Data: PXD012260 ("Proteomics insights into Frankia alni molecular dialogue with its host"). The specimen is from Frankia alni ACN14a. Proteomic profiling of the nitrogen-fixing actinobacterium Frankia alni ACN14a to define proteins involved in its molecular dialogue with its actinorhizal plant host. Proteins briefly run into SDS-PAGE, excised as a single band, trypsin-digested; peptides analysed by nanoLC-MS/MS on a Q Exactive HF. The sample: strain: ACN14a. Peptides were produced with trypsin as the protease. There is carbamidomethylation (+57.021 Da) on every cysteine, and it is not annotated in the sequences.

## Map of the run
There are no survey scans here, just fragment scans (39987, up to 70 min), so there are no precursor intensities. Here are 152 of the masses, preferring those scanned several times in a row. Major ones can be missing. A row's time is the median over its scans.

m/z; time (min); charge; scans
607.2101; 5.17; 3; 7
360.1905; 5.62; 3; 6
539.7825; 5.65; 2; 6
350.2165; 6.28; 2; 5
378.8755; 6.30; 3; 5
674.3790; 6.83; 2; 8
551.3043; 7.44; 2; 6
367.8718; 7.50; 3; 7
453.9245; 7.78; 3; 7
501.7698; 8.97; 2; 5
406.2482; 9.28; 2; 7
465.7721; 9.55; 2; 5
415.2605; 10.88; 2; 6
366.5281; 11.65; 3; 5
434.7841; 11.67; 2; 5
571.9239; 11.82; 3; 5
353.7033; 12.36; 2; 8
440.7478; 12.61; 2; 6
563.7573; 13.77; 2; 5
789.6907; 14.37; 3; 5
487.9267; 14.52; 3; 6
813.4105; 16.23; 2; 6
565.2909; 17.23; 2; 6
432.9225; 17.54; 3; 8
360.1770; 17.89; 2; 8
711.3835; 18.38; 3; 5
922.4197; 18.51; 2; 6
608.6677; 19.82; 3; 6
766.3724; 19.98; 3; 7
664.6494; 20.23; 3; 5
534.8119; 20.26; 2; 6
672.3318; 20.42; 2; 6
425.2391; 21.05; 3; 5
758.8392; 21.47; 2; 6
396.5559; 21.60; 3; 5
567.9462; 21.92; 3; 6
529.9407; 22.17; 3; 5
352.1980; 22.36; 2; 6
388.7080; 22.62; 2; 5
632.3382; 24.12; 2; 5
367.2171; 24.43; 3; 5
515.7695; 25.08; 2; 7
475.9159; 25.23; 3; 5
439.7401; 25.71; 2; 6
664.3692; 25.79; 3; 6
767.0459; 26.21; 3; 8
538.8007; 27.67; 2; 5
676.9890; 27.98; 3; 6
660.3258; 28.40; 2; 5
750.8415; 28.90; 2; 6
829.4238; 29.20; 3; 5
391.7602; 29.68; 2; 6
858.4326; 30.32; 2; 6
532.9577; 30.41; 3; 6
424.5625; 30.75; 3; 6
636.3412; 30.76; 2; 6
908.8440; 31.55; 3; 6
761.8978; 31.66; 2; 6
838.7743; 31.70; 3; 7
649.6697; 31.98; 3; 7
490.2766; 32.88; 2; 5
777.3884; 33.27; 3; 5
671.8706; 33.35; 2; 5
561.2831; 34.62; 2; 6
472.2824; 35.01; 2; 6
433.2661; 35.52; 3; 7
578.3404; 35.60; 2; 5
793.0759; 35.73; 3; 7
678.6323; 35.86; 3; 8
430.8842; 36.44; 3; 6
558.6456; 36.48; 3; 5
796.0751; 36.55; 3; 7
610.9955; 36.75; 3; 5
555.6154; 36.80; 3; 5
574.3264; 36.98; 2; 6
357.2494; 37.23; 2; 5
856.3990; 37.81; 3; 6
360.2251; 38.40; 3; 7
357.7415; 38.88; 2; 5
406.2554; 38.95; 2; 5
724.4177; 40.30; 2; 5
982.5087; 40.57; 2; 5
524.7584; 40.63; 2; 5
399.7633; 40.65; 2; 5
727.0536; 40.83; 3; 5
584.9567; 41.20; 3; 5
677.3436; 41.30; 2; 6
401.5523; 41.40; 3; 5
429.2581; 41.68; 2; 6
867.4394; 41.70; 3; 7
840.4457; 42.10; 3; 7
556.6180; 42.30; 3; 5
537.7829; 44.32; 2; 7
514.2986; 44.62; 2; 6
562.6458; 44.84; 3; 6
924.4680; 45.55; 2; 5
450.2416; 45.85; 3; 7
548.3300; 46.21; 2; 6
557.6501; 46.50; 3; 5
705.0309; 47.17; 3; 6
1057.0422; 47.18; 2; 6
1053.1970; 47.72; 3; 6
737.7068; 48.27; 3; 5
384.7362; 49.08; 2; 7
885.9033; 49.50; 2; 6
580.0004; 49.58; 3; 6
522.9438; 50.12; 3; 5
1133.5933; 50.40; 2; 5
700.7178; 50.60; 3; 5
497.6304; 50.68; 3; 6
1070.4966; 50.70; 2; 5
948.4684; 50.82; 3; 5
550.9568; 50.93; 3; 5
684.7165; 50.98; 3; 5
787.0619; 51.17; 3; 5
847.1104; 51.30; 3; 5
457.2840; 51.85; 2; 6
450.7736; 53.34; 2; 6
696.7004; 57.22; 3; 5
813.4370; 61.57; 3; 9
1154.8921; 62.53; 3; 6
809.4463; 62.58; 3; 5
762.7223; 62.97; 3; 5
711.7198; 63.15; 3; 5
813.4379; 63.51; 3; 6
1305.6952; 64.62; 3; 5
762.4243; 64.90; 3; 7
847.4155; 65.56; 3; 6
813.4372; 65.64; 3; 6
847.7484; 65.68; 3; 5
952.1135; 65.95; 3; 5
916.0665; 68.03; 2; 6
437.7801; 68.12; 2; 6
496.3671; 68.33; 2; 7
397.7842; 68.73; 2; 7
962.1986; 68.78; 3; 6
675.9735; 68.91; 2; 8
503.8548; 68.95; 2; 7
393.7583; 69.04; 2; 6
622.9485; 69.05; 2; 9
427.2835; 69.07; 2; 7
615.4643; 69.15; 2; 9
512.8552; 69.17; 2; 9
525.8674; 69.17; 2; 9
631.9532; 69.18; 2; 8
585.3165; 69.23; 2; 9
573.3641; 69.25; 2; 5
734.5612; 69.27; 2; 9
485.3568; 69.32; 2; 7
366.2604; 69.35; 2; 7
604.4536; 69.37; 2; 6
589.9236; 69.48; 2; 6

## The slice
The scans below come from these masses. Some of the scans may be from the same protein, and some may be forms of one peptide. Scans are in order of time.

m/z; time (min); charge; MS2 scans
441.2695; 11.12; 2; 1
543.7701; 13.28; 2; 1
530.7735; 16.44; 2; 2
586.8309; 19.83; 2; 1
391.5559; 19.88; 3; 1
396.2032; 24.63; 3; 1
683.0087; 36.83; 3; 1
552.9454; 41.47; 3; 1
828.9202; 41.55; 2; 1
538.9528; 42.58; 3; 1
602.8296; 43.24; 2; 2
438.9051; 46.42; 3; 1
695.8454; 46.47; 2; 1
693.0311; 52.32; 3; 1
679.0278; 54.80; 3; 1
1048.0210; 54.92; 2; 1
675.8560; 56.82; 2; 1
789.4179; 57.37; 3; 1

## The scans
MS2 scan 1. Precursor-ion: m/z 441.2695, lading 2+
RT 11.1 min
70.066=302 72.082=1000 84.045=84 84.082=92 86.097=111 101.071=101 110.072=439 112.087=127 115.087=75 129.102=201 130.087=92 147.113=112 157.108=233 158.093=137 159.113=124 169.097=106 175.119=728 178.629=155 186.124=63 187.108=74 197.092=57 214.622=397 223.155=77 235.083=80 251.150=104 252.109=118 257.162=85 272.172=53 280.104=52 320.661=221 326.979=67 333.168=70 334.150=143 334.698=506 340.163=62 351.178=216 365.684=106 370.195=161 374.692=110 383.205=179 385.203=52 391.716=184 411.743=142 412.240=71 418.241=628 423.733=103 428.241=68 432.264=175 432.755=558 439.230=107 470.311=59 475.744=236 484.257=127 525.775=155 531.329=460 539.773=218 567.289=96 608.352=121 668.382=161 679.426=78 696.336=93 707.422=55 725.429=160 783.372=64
First choice: RPGTPVVR
Certainty: probable
Protein: Uncharacterized protein (FRAAL2404, Q0RN40)
Ions assigned: P immonium at 70.07, V immonium at 72.08, R-17 immonium at 112.09, y1-18 at 157.11, y1-17 at 158.09, y1 at 175.12, y2-17 at 257.16, precursor-18^2 at 432.26, precursor-17^2 at 432.76, y4 at 470.31, b6 at 608.35, a7 at 679.43, b7 at 707.42, y7 at 725.43
Probably co-isolated: VNHLGSVR, charge 2, m/z 441.25; its peaks: b3 at 351.18, y4 at 418.24, y5 at 531.33, y6 at 668.38

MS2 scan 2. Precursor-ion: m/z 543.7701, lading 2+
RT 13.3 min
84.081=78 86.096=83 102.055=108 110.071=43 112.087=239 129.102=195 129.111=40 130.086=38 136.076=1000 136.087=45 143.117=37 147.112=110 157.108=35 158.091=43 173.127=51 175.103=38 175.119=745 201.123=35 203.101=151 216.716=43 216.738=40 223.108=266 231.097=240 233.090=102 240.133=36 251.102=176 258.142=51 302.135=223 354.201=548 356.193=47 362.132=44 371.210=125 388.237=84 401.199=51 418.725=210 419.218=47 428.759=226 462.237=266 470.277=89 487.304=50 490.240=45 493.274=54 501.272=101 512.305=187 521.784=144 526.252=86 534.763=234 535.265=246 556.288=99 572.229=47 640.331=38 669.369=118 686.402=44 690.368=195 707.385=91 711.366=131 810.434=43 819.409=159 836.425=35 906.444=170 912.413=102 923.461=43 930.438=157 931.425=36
First choice: YSEGYVGRR
Certainty: confident
Protein: Serine hydroxymethyltransferase (glyA, Q0RRM8)
Ions assigned: E immonium at 102.06, R-17 immonium at 112.09, R immonium at 129.11, Y immonium at 136.08, y1-18 at 157.11, y1-17 at 158.09, y1 at 175.12, a2 at 223.11, b2-18 at 233.09, b2 at 251.10, y6^2 at 354.20, b3-18 at 362.13, y3-17 at 371.21, y3 at 388.24, y7^2 at 418.73, y8^2 at 462.24, y4-17 at 470.28, y4 at 487.30, precursor-18^2 at 534.76, precursor-17^2 at 535.27, y6-17 at 690.37, y6 at 707.39, y7-17 at 819.41, y7 at 836.43, y8-17 at 906.44, b8 at 912.41, y8 at 923.46

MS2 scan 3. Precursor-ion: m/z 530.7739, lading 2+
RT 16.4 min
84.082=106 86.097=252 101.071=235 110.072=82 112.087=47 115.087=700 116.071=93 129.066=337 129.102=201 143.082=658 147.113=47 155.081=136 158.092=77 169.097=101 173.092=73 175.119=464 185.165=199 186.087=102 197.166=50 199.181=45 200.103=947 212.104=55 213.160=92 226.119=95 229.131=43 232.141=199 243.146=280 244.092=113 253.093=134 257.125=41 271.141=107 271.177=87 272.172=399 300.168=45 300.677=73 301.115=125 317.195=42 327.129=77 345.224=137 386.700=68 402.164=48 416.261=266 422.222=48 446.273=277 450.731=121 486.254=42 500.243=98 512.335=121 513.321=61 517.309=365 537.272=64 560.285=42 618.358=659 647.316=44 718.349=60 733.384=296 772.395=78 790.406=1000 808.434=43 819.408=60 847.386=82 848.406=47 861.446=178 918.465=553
First choice: AAGAGDTATIGR
Certainty: confident
Protein: Serine hydroxymethyltransferase (glyA, Q0RRM8)
Ions assigned: L/I immonium at 86.10, internal-AG-28 at 101.07, R-17 immonium at 112.09, a2 at 115.09, internal-AG at 129.07, b2 at 143.08, internal-TA-18 at 155.08, y1-17 at 158.09, internal-TA at 173.09, y1 at 175.12, internal-GAG at 186.09, b3 at 200.10, y2 at 232.14, a4 at 243.15, internal-AGD at 244.09, internal-AGAG at 257.13, b4 at 271.14, y6-18^2 at 300.68, internal-GAGD at 301.12, y3 at 345.22, y8-18^2 at 386.70, y9-18^2 at 422.22, y4 at 446.27, y10-18^2 at 450.73, y11-18^2 at 486.25, y5 at 517.31, y6 at 618.36, y7 at 733.38, y8-18 at 772.40, y8 at 790.41, y9 at 861.45, y10 at 918.47

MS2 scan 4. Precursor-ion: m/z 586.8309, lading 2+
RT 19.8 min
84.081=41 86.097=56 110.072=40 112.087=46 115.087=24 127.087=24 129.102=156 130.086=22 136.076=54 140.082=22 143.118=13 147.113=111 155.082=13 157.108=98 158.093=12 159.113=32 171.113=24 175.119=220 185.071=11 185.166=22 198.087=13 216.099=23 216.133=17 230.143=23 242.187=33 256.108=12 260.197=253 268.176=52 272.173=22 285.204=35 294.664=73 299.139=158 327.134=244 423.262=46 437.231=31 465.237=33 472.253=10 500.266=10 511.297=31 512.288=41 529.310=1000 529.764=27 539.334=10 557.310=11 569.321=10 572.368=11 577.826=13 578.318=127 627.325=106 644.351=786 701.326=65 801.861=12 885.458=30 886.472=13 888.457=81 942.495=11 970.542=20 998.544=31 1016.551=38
First choice: RKPFDPSGIR
Certainty: confident
Protein: Serine hydroxymethyltransferase (glyA, Q0RRM8)
Ions assigned: K-17 immonium at 84.08, L/I immonium at 86.10, R-17 immonium at 112.09, internal-GI-28 at 143.12, y1-18 at 157.11, y1-17 at 158.09, internal-GI at 171.11, y1 at 175.12, b2-17 at 268.18, b2 at 285.20, y9-17^2 at 500.27, y5-18 at 511.30, y5-17 at 512.29, y5 at 529.31, precursor-18^2 at 577.83, precursor-17^2 at 578.32, b5-17 at 627.33, b5 at 644.35, b8 at 885.46, y8 at 888.46, a9 at 970.54, b9 at 998.54, y9 at 1016.55

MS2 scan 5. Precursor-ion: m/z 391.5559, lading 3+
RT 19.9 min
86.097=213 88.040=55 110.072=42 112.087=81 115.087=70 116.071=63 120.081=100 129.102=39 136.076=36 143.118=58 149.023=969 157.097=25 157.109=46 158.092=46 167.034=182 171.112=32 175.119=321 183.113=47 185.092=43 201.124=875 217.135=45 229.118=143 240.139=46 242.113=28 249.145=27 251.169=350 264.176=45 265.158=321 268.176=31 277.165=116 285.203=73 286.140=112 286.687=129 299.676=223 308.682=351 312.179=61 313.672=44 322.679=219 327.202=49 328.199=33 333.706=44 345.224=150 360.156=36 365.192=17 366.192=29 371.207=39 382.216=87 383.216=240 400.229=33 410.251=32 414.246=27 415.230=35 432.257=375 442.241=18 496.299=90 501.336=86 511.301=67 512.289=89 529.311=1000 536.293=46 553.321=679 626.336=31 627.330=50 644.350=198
Same neutral mass as scan 4, at another charge and at about the same time. The peaks in common include scan 4's b2, b5, y1 and y5.
First choice: RKPFDPSGIR
Certainty: confident
Protein: Serine hydroxymethyltransferase (glyA, Q0RRM8)
Ions assigned: L/I immonium at 86.10, D immonium at 88.04, R-17 immonium at 112.09, F immonium at 120.08, y1-18 at 157.11, y1-17 at 158.09, y1 at 175.12, internal-PSG at 242.11, y5^2 at 265.16, b2-17 at 268.18, b2 at 285.20, b5-18^2 at 313.67, b5^2 at 322.68, y3-17 at 328.20, y3 at 345.22, internal-PFD at 360.16, b6^2 at 371.21, y4-18 at 414.25, y4-17 at 415.23, y4 at 432.26, y5-18 at 511.30, y5 at 529.31, b5-18 at 626.34, b5-17 at 627.33, b5 at 644.35

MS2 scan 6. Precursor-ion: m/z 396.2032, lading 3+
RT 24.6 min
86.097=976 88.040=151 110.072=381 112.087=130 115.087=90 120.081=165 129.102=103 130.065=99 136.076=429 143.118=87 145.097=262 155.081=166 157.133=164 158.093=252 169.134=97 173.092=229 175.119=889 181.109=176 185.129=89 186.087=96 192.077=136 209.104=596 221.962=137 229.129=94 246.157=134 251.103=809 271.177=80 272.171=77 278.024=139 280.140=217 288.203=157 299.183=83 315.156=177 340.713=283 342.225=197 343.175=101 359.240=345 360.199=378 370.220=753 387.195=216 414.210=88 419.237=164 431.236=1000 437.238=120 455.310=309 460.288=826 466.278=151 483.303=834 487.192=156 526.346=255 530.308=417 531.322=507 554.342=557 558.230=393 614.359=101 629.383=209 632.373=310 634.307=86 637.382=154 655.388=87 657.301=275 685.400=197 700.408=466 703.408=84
First choice: DYAHAVVANAR
Certainty: confident
Protein: Serine hydroxymethyltransferase (glyA, Q0RRM8)
Ions assigned: a1 at 88.04, H immonium at 110.07, R-17 immonium at 112.09, Y immonium at 136.08, y1-17 at 158.09, y1 at 175.12, y2-17 at 229.13, y2 at 246.16, a2 at 251.10, internal-AHA at 280.14, y3-17 at 343.18, y3 at 360.20, b8^2 at 414.21, y8^2 at 419.24, y4 at 431.24, b4 at 487.19, y5 at 530.31, b5 at 558.23, y6 at 629.38, b6 at 657.30, y7 at 700.41
Probably co-isolated: RAAALATATALR, charge 3, m/z 395.91; its peaks: y2 at 288.20, b3 at 299.18, y3 at 359.24, b4 at 370.22, y4 at 460.29, b5 at 483.30, y5 at 531.32, b6 at 554.34, y6 at 632.37, b7 at 655.39, y7 at 703.41

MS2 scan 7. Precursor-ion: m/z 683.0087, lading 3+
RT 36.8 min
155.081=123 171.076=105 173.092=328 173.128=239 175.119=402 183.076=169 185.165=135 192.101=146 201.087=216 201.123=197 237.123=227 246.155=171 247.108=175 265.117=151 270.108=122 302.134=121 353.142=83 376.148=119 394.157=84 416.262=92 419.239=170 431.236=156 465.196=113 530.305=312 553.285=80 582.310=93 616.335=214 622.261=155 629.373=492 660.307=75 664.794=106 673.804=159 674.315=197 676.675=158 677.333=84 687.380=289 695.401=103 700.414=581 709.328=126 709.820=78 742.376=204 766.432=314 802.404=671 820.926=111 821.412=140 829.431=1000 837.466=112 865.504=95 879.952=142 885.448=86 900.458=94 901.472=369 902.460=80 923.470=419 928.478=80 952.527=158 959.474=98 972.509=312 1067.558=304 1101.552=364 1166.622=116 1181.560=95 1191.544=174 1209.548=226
First choice: EASTPAFRDYAHAVVANAR isolated at M+1
Certainty: confident
Protein: Serine hydroxymethyltransferase (glyA, Q0RRM8)
Ions assigned: a2 at 173.09, y1 at 175.12, b2-18 at 183.08, b2 at 201.09, y2 at 246.16, b3-18 at 270.11, y8^2 at 419.24, y4 at 431.24, y5 at 530.31, y6 at 629.37, b12^2 at 673.80, precursor-18^3 at 676.68, y7 at 700.41, b13^2 at 709.33, y15^2 at 829.43, y8 at 837.47, y16^2 at 879.95, y17^2 at 923.47, a11 at 1181.56, b11-18 at 1191.54, b11 at 1209.55

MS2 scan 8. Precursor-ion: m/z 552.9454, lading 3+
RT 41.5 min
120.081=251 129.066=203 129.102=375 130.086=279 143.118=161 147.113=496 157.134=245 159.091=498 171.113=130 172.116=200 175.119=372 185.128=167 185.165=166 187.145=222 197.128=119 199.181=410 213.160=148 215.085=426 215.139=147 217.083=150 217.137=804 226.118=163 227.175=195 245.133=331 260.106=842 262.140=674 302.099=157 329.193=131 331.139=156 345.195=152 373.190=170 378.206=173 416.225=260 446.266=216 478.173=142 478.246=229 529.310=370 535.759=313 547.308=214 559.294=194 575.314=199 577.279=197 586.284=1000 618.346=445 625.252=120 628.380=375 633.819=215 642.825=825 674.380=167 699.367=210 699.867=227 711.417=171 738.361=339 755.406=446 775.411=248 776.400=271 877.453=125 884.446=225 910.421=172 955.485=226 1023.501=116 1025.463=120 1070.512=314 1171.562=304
First choice: GAMLLTDAEHATAIDK
Certainty: confident
Protein: Serine hydroxymethyltransferase (glyA, Q0RRM8)
Ions assigned: b2 at 129.07, y1-18 at 129.10, y1-17 at 130.09, y1 at 147.11, internal-AI-28 at 157.13, internal-AI at 185.13, internal-LT-28 at 187.15, internal-LT-18 at 197.13, internal-LL-28 at 199.18, internal-LT at 215.14, internal-TD at 217.08, internal-ML-28 at 217.14, internal-LL at 227.18, internal-ML at 245.13, b3 at 260.11, y2 at 262.14, a4 at 345.20, b4 at 373.19, y7^2 at 378.21, y4 at 446.27, y9^2 at 478.25, y10^2 at 535.76, y5 at 547.31, y11-18^2 at 577.28, y11^2 at 586.28, y6 at 618.35, y12-18^2 at 633.82, y12^2 at 642.83, y13^2 at 699.37, y13^2 iso1 at 699.87, y7 at 755.41, y8 at 884.45, y9 at 955.49, y10 at 1070.51, y11 at 1171.56

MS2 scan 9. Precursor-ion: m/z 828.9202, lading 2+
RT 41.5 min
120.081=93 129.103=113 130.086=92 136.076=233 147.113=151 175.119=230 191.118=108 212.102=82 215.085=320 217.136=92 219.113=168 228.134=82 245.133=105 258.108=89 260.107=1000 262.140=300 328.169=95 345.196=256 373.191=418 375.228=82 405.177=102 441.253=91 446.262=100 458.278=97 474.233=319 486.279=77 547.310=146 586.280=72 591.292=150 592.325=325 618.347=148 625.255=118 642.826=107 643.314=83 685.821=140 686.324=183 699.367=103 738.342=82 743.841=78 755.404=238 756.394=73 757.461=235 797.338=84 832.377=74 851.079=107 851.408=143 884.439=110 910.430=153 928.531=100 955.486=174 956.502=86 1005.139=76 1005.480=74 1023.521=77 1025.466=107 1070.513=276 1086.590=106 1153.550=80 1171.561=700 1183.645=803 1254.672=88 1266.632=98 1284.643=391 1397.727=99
Same neutral mass as scan 8, in a different charge state and at about the same time. Recurring here: that scan's y6, y7, y9, y10, y11, y11^2, y12^2 and y13^2.
First choice: GAMLLTDAEHATAIDK
Certainty: confident
Protein: Serine hydroxymethyltransferase (glyA, Q0RRM8)
Ions assigned: y1-18 at 129.10, y1-17 at 130.09, y1 at 147.11, internal-ML-28 at 217.14, internal-ML at 245.13, b3 at 260.11, y2 at 262.14, a4 at 345.20, b4 at 373.19, y3 at 375.23, y4 at 446.26, a5 at 458.28, b5 at 486.28, y5 at 547.31, y11^2 at 586.28, y6 at 618.35, y12^2 at 642.83, y13^2 at 699.37, y7 at 755.40, y9 at 955.49, y10 at 1070.51, y11-18 at 1153.55, y11 at 1171.56, y12-18 at 1266.63, y12 at 1284.64, y13 at 1397.73

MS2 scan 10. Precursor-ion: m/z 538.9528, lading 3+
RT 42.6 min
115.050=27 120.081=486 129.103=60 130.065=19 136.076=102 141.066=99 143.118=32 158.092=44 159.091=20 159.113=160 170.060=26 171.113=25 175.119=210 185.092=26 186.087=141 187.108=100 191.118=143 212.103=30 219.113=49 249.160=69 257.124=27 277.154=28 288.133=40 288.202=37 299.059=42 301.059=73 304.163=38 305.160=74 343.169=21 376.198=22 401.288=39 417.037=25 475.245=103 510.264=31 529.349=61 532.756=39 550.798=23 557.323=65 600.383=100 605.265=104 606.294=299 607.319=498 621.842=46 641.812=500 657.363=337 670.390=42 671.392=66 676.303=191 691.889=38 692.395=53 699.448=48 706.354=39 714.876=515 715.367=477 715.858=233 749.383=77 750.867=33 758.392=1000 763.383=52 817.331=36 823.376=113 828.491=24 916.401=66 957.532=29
First choice: VSDAEREEVAQLLR
Certainty: confident
Protein: Uncharacterized protein (FRAAL2404, Q0RN40)
Ions assigned: y1-17 at 158.09, a2 at 159.11, y1 at 175.12, b2 at 187.11, y2 at 288.20, y3 at 401.29, y4 at 529.35, y9^2 at 557.32, y5 at 600.38, y10^2 at 621.84, y11^2 at 657.36, y6 at 699.45, y12^2 at 714.88, y13-18^2 at 749.38, y13^2 at 758.39, y7 at 828.49, b8 at 916.40, y8 at 957.53

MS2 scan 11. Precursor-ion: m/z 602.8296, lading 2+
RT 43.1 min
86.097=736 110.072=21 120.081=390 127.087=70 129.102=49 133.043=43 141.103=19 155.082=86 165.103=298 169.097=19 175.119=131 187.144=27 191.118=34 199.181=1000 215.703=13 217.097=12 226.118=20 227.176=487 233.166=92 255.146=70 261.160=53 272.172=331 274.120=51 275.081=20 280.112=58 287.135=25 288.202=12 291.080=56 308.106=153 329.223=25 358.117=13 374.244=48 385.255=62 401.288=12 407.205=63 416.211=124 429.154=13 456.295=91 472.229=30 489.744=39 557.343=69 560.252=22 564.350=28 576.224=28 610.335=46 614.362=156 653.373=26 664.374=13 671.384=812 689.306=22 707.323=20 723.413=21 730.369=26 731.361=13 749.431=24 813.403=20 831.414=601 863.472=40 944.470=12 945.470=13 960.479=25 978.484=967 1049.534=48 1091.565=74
First choice: IIFCGGTAIPR
Certainty: confident
Protein: Serine hydroxymethyltransferase (glyA, Q0RRM8)
Ions assigned: L/I immonium at 86.10, F immonium at 120.08, C(cam) immonium at 133.04, y1 at 175.12, a2 at 199.18, b2 at 227.18, internal-IF-28 at 233.17, y2-17 at 255.15, internal-IF at 261.16, y2 at 272.17, internal-CGG at 275.08, internal-FC-28 at 280.11, internal-GGTA at 287.14, internal-FC at 308.11, b3 at 374.24, y3 at 385.26, y8-18^2 at 407.21, y8^2 at 416.21, y4 at 456.30, y9^2 at 489.74, y5 at 557.34, y6 at 614.36, y7-18 at 653.37, y7 at 671.38, b7-18 at 731.36, y8-18 at 813.40, y8 at 831.41, y9-18 at 960.48, y9 at 978.48, y10 at 1091.57

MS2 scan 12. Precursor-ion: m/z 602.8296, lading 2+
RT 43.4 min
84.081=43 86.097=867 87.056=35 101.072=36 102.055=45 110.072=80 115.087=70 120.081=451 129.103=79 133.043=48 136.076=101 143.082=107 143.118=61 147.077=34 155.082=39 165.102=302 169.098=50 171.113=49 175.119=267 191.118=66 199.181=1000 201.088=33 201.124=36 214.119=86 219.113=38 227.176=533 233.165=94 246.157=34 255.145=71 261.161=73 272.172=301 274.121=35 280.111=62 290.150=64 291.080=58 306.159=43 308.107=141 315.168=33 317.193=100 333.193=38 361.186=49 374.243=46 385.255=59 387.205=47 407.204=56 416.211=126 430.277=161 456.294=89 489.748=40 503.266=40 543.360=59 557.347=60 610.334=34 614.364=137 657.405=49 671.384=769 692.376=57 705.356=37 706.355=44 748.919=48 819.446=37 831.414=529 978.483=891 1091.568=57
The same precursor as scan 11 and at about the same time. Recurring here: that scan's y5, y6, y7, y8, y8^2, y9, y9^2 and y10.
First choice: IIFCGGTAIPR
Certainty: confident
Protein: Serine hydroxymethyltransferase (glyA, Q0RRM8)
Ions assigned: L/I immonium at 86.10, F immonium at 120.08, C(cam) immonium at 133.04, y1 at 175.12, a2 at 199.18, b2 at 227.18, internal-IF-28 at 233.17, y2-17 at 255.15, internal-IF at 261.16, y2 at 272.17, internal-FC-28 at 280.11, internal-FC at 308.11, b3 at 374.24, y3 at 385.26, y8-18^2 at 407.20, y8^2 at 416.21, y4 at 456.29, y9^2 at 489.75, y5 at 557.35, y6 at 614.36, y7 at 671.38, y8 at 831.41, y9 at 978.48, y10 at 1091.57
Probably co-isolated: AAAFAAVSSGDNSNIIAAR, charge 3, m/z 602.64; its peaks: b2 at 143.08, b3 at 214.12, y2 at 246.16, y3 at 317.19, b4 at 361.19, y4 at 430.28, b6 at 503.27, y5 at 543.36, y6 at 657.41

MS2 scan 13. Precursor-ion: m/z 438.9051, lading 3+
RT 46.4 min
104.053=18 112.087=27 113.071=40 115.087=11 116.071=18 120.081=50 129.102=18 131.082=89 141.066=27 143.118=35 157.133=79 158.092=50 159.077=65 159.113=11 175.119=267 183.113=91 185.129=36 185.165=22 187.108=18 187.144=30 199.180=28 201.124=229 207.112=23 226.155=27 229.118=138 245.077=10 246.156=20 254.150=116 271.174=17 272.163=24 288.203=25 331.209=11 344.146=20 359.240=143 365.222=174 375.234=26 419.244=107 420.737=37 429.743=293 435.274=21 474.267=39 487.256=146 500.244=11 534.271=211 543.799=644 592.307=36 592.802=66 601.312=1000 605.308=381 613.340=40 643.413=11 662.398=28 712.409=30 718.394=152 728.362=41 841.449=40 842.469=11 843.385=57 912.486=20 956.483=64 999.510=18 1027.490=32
First choice: IDLDEVRDLAR
Certainty: confident
Protein: Serine hydroxymethyltransferase (glyA, Q0RRM8)
Ions assigned: R-17 immonium at 112.09, internal-LA-28 at 157.13, y1-17 at 158.09, y1 at 175.12, internal-LA at 185.13, a2 at 201.12, b2 at 229.12, internal-DE at 245.08, y2 at 246.16, internal-DLD at 344.15, y3 at 359.24, y6^2 at 365.22, y7-18^2 at 420.74, y7^2 at 429.74, y4 at 474.27, y8^2 at 487.26, internal-DEVR at 500.24, y9^2 at 543.80, y10-18^2 at 592.31, y10-17^2 at 592.80, y10^2 at 601.31, y5-17 at 613.34, y6-17 at 712.41, b7 at 841.45

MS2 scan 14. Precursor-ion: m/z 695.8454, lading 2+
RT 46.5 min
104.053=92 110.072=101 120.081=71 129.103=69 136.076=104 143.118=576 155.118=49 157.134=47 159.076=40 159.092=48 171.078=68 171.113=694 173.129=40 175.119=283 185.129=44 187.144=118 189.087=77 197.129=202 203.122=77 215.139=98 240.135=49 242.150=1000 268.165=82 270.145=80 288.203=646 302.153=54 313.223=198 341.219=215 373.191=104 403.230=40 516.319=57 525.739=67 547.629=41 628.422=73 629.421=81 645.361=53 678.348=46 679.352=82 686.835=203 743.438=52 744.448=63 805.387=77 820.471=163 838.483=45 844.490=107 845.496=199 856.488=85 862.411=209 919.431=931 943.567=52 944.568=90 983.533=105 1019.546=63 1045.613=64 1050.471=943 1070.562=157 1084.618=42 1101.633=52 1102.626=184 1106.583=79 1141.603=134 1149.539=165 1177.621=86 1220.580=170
First choice: AVAVMGGCELDLR
Certainty: confident
Protein: Uncharacterized protein (FRAAL2404, Q0RN40)
Ions assigned: M immonium at 104.05, a2 at 143.12, b2 at 171.11, y1 at 175.12, b3 at 242.15, y2 at 288.20, internal-AVM at 302.15, a4 at 313.22, b4 at 341.22, y3 at 403.23, y4 at 516.32, y9^2 at 525.74, y5 at 645.36, precursor-18^2 at 686.84, y6 at 805.39, y7 at 862.41, y8 at 919.43, y9 at 1050.47, y10 at 1149.54, y11 at 1220.58

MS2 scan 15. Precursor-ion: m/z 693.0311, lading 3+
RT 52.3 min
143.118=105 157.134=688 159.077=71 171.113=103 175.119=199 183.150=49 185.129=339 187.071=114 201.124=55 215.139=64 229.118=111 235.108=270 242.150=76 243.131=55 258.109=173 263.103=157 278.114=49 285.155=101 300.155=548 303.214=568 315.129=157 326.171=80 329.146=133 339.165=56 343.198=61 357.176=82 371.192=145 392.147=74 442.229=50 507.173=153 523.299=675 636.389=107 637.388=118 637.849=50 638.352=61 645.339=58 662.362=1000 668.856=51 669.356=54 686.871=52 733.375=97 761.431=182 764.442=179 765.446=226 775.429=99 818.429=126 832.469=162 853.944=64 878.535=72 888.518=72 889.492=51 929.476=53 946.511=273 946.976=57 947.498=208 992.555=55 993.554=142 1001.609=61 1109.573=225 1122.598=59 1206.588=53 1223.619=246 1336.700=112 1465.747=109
First choice: ALDAAGIELNYNAVPFDKR
Certainty: confident
Protein: Serine hydroxymethyltransferase (glyA, Q0RRM8)
Ions assigned: internal-GI-28 at 143.12, a2 at 157.13, internal-DA-28 at 159.08, internal-GI at 171.11, y1 at 175.12, b2 at 185.13, internal-DA at 187.07, internal-LD-28 at 201.12, internal-LD at 229.12, internal-AGI at 242.15, internal-DAA at 258.11, internal-NY at 278.11, internal-NAV at 285.16, b3 at 300.16, y2 at 303.21, internal-DAAG at 315.13, internal-ELN-18 at 339.17, a4 at 343.20, internal-ELN at 357.18, b4 at 371.19, b5 at 442.23, y5-17 at 645.34, y5 at 662.36, y11^2 at 668.86, y11^2 iso1 at 669.36, y12^2 at 733.38, y6 at 761.43, y14^2 at 818.43, y7 at 832.47, y15^2 at 853.94, y8-17 at 929.48, y8 at 946.51, y17^2 at 946.98, y9 at 1109.57, y10-17 at 1206.59, y10 at 1223.62, y11 at 1336.70, y12 at 1465.75
Probably co-isolated: DFEDIQIPPGPR, charge 2, m/z 692.35; its peaks: b2 at 263.10, b3 at 392.15, b4 at 507.17, y5 at 523.30, y7 at 764.44, y9 at 992.56

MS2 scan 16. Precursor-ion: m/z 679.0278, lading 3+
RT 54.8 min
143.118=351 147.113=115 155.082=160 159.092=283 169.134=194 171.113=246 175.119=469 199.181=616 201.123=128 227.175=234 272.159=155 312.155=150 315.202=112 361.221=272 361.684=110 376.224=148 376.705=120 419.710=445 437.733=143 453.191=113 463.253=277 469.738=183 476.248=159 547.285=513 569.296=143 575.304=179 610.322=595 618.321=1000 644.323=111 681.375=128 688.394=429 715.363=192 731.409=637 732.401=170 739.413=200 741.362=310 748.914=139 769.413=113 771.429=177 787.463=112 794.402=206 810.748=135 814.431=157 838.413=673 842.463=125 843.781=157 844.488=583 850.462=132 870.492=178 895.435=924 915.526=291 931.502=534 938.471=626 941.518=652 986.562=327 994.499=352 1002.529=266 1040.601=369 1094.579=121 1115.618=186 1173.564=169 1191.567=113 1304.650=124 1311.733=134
First choice: GLTPAHM(ox)PVLAGWIDDVVK
Certainty: confident
Protein: Serine hydroxymethyltransferase (glyA, Q0RRM8)
Ions assigned: a2 at 143.12, y1 at 147.11, W immonium at 159.09, b2 at 171.11, b3 at 272.16, y7^2 at 437.73, internal-PAHM(ox) at 453.19, y5 at 575.30, y6 at 688.39, b17^2 at 895.44, y8 at 931.50, y9 at 1002.53, y10 at 1115.62, y12 at 1311.73
Probably co-isolated: KEPVDPAGFYSLIAADSVR, charge 3, m/z 679.02; its peaks: y1 at 175.12, y3 at 361.22, y4 at 476.25, y5 at 547.29, b5 at 569.30, y6 at 618.32, y7 at 731.41, b8 at 794.40, y8 at 844.49, y10 at 1094.58, b11 at 1191.57, b12 at 1304.65

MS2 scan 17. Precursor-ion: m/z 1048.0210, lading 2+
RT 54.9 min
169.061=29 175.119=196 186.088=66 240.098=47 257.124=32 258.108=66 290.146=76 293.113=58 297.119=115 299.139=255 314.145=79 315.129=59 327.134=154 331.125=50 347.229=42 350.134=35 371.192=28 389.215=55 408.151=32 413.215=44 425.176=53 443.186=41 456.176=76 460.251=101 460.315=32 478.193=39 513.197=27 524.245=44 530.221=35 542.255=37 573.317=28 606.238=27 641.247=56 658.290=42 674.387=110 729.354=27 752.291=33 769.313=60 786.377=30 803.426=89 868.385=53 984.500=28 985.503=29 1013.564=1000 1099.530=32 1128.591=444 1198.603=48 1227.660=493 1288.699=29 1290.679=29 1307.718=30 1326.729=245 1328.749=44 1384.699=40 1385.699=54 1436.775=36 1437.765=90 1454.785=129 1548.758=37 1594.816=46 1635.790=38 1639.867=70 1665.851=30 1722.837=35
First choice: YYEGQQVVDPIETLAVDR
Certainty: confident
Protein: Serine hydroxymethyltransferase (glyA, Q0RRM8)
Ions assigned: y1 at 175.12, internal-GQ at 186.09, internal-QQ at 257.12, y2 at 290.15, internal-YE at 293.11, internal-EGQ-18 at 297.12, a2 at 299.14, internal-GQQ at 314.15, internal-EGQ at 315.13, b2 at 327.13, internal-YEG at 350.13, y3 at 389.22, internal-GQQV at 413.22, internal-EGQQ at 443.19, b3 at 456.18, y4 at 460.25, internal-YEGQ at 478.19, b4 at 513.20, y6 at 674.39, b6-17 at 752.29, b6 at 769.31, y7 at 803.43, b7 at 868.39, y9 at 1013.56, y10 at 1128.59, y11 at 1227.66, y12 at 1326.73, y13-18 at 1436.78, y13-17 at 1437.77, y13 at 1454.79, b14 at 1635.79, y15 at 1639.87

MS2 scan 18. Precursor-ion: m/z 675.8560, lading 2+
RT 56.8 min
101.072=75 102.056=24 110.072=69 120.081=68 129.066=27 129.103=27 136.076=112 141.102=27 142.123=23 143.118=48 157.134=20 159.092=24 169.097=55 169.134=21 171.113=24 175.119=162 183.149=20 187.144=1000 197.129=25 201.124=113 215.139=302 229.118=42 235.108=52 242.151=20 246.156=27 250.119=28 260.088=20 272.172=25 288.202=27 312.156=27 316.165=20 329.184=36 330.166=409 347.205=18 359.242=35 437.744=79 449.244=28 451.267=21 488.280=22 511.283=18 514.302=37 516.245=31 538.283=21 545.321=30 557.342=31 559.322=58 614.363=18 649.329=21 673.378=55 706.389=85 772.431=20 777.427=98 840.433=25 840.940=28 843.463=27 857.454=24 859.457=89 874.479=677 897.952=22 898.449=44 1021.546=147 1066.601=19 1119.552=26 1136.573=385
First choice: TIDFPAFAEIAR
Certainty: confident
Protein: Serine hydroxymethyltransferase (glyA, Q0RRM8)
Ions assigned: E immonium at 102.06, F immonium at 120.08, internal-PA-28 at 141.10, internal-PA at 169.10, y1 at 175.12, a2 at 187.14, b2-18 at 197.13, internal-ID-28 at 201.12, b2 at 215.14, internal-ID at 229.12, y2 at 246.16, b3-18 at 312.16, internal-FPA at 316.17, b3 at 330.17, y3 at 359.24, y8^2 at 437.74, y4 at 488.28, y9^2 at 511.28, internal-PAFAE at 516.25, y5 at 559.32, y6 at 706.39, y7 at 777.43, y8-17 at 857.45, y8 at 874.48, y9 at 1021.55, y10-17 at 1119.55, y10 at 1136.57

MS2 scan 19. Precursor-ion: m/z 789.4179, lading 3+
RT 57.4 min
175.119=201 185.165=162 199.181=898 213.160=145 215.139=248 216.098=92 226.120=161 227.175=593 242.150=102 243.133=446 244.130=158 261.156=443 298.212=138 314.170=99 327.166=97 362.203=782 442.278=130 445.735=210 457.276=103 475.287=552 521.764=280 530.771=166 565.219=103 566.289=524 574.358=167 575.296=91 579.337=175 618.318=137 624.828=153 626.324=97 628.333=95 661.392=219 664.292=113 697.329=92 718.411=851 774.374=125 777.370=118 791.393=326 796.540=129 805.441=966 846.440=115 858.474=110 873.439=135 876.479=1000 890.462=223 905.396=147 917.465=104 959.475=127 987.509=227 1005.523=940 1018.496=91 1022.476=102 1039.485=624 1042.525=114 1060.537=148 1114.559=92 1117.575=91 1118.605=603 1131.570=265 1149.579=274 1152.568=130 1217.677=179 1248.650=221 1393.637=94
First choice: LIASENYVSTAVLEASGSVLTNK
Certainty: confident
Protein: Serine hydroxymethyltransferase (glyA, Q0RRM8)
Ions assigned: internal-VL-28 at 185.17, a2 at 199.18, internal-VL at 213.16, internal-LT at 215.14, internal-TN at 216.10, b2 at 227.18, internal-LE at 243.13, y2-17 at 244.13, y2 at 261.16, b3 at 298.21, internal-LEA at 314.17, y3 at 362.20, y4-18 at 457.28, y4 at 475.29, y5 at 574.36, b6 at 628.33, y6 at 661.39, y7 at 718.41, b7-17 at 774.37, b7 at 791.39, y8 at 805.44, y9-18 at 858.47, b8-17 at 873.44, y9 at 876.48, b8 at 890.46, b9-18 at 959.48, y10-18 at 987.51, y10 at 1005.52, b10-18 at 1060.54, y11 at 1118.61, b11-18 at 1131.57, b11 at 1149.58, y12 at 1217.68, b12 at 1248.65

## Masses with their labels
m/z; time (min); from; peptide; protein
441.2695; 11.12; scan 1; RPGTPVVR; Uncharacterized protein (Q0RN40)
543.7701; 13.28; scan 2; YSEGYVGRR; glyA
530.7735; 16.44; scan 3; AAGAGDTATIGR; glyA
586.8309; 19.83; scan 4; RKPFDPSGIR; glyA
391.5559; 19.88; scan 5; RKPFDPSGIR; glyA
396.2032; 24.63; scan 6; DYAHAVVANAR; glyA
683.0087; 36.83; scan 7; EASTPAFRDYAHAVVANAR isolated at M+1; glyA
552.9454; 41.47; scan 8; GAMLLTDAEHATAIDK; glyA
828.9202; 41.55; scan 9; GAMLLTDAEHATAIDK; glyA
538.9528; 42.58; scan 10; VSDAEREEVAQLLR; Uncharacterized protein (Q0RN40)
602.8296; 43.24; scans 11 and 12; IIFCGGTAIPR; glyA
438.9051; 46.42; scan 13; IDLDEVRDLAR; glyA
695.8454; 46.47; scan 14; AVAVMGGCELDLR; Uncharacterized protein (Q0RN40)
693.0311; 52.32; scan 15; ALDAAGIELNYNAVPFDKR; glyA
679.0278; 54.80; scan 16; GLTPAHM(ox)PVLAGWIDDVVK; glyA
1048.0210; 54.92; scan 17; YYEGQQVVDPIETLAVDR; glyA
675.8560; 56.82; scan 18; TIDFPAFAEIAR; glyA
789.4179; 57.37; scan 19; LIASENYVSTAVLEASGSVLTNK; glyA

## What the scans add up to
- Scans 1, 10 and 14: 3 peptides of Uncharacterized protein (FRAAL2404, Q0RN40). These scans cover residues 16-29, 135-147 and 198-205 of its 260 residues.
- Scans 2, 3, 4, 5, 6, 7, 8, 9, 11, 12, 13, 15, 16, 17, 18 and 19: 13 peptides of Serine hydroxymethyltransferase (glyA, Q0RRM8). These scans cover residues 33-82, 155-165, 171-193, 238-253, 277-295, 335-362 and 372-402 of its 420 residues.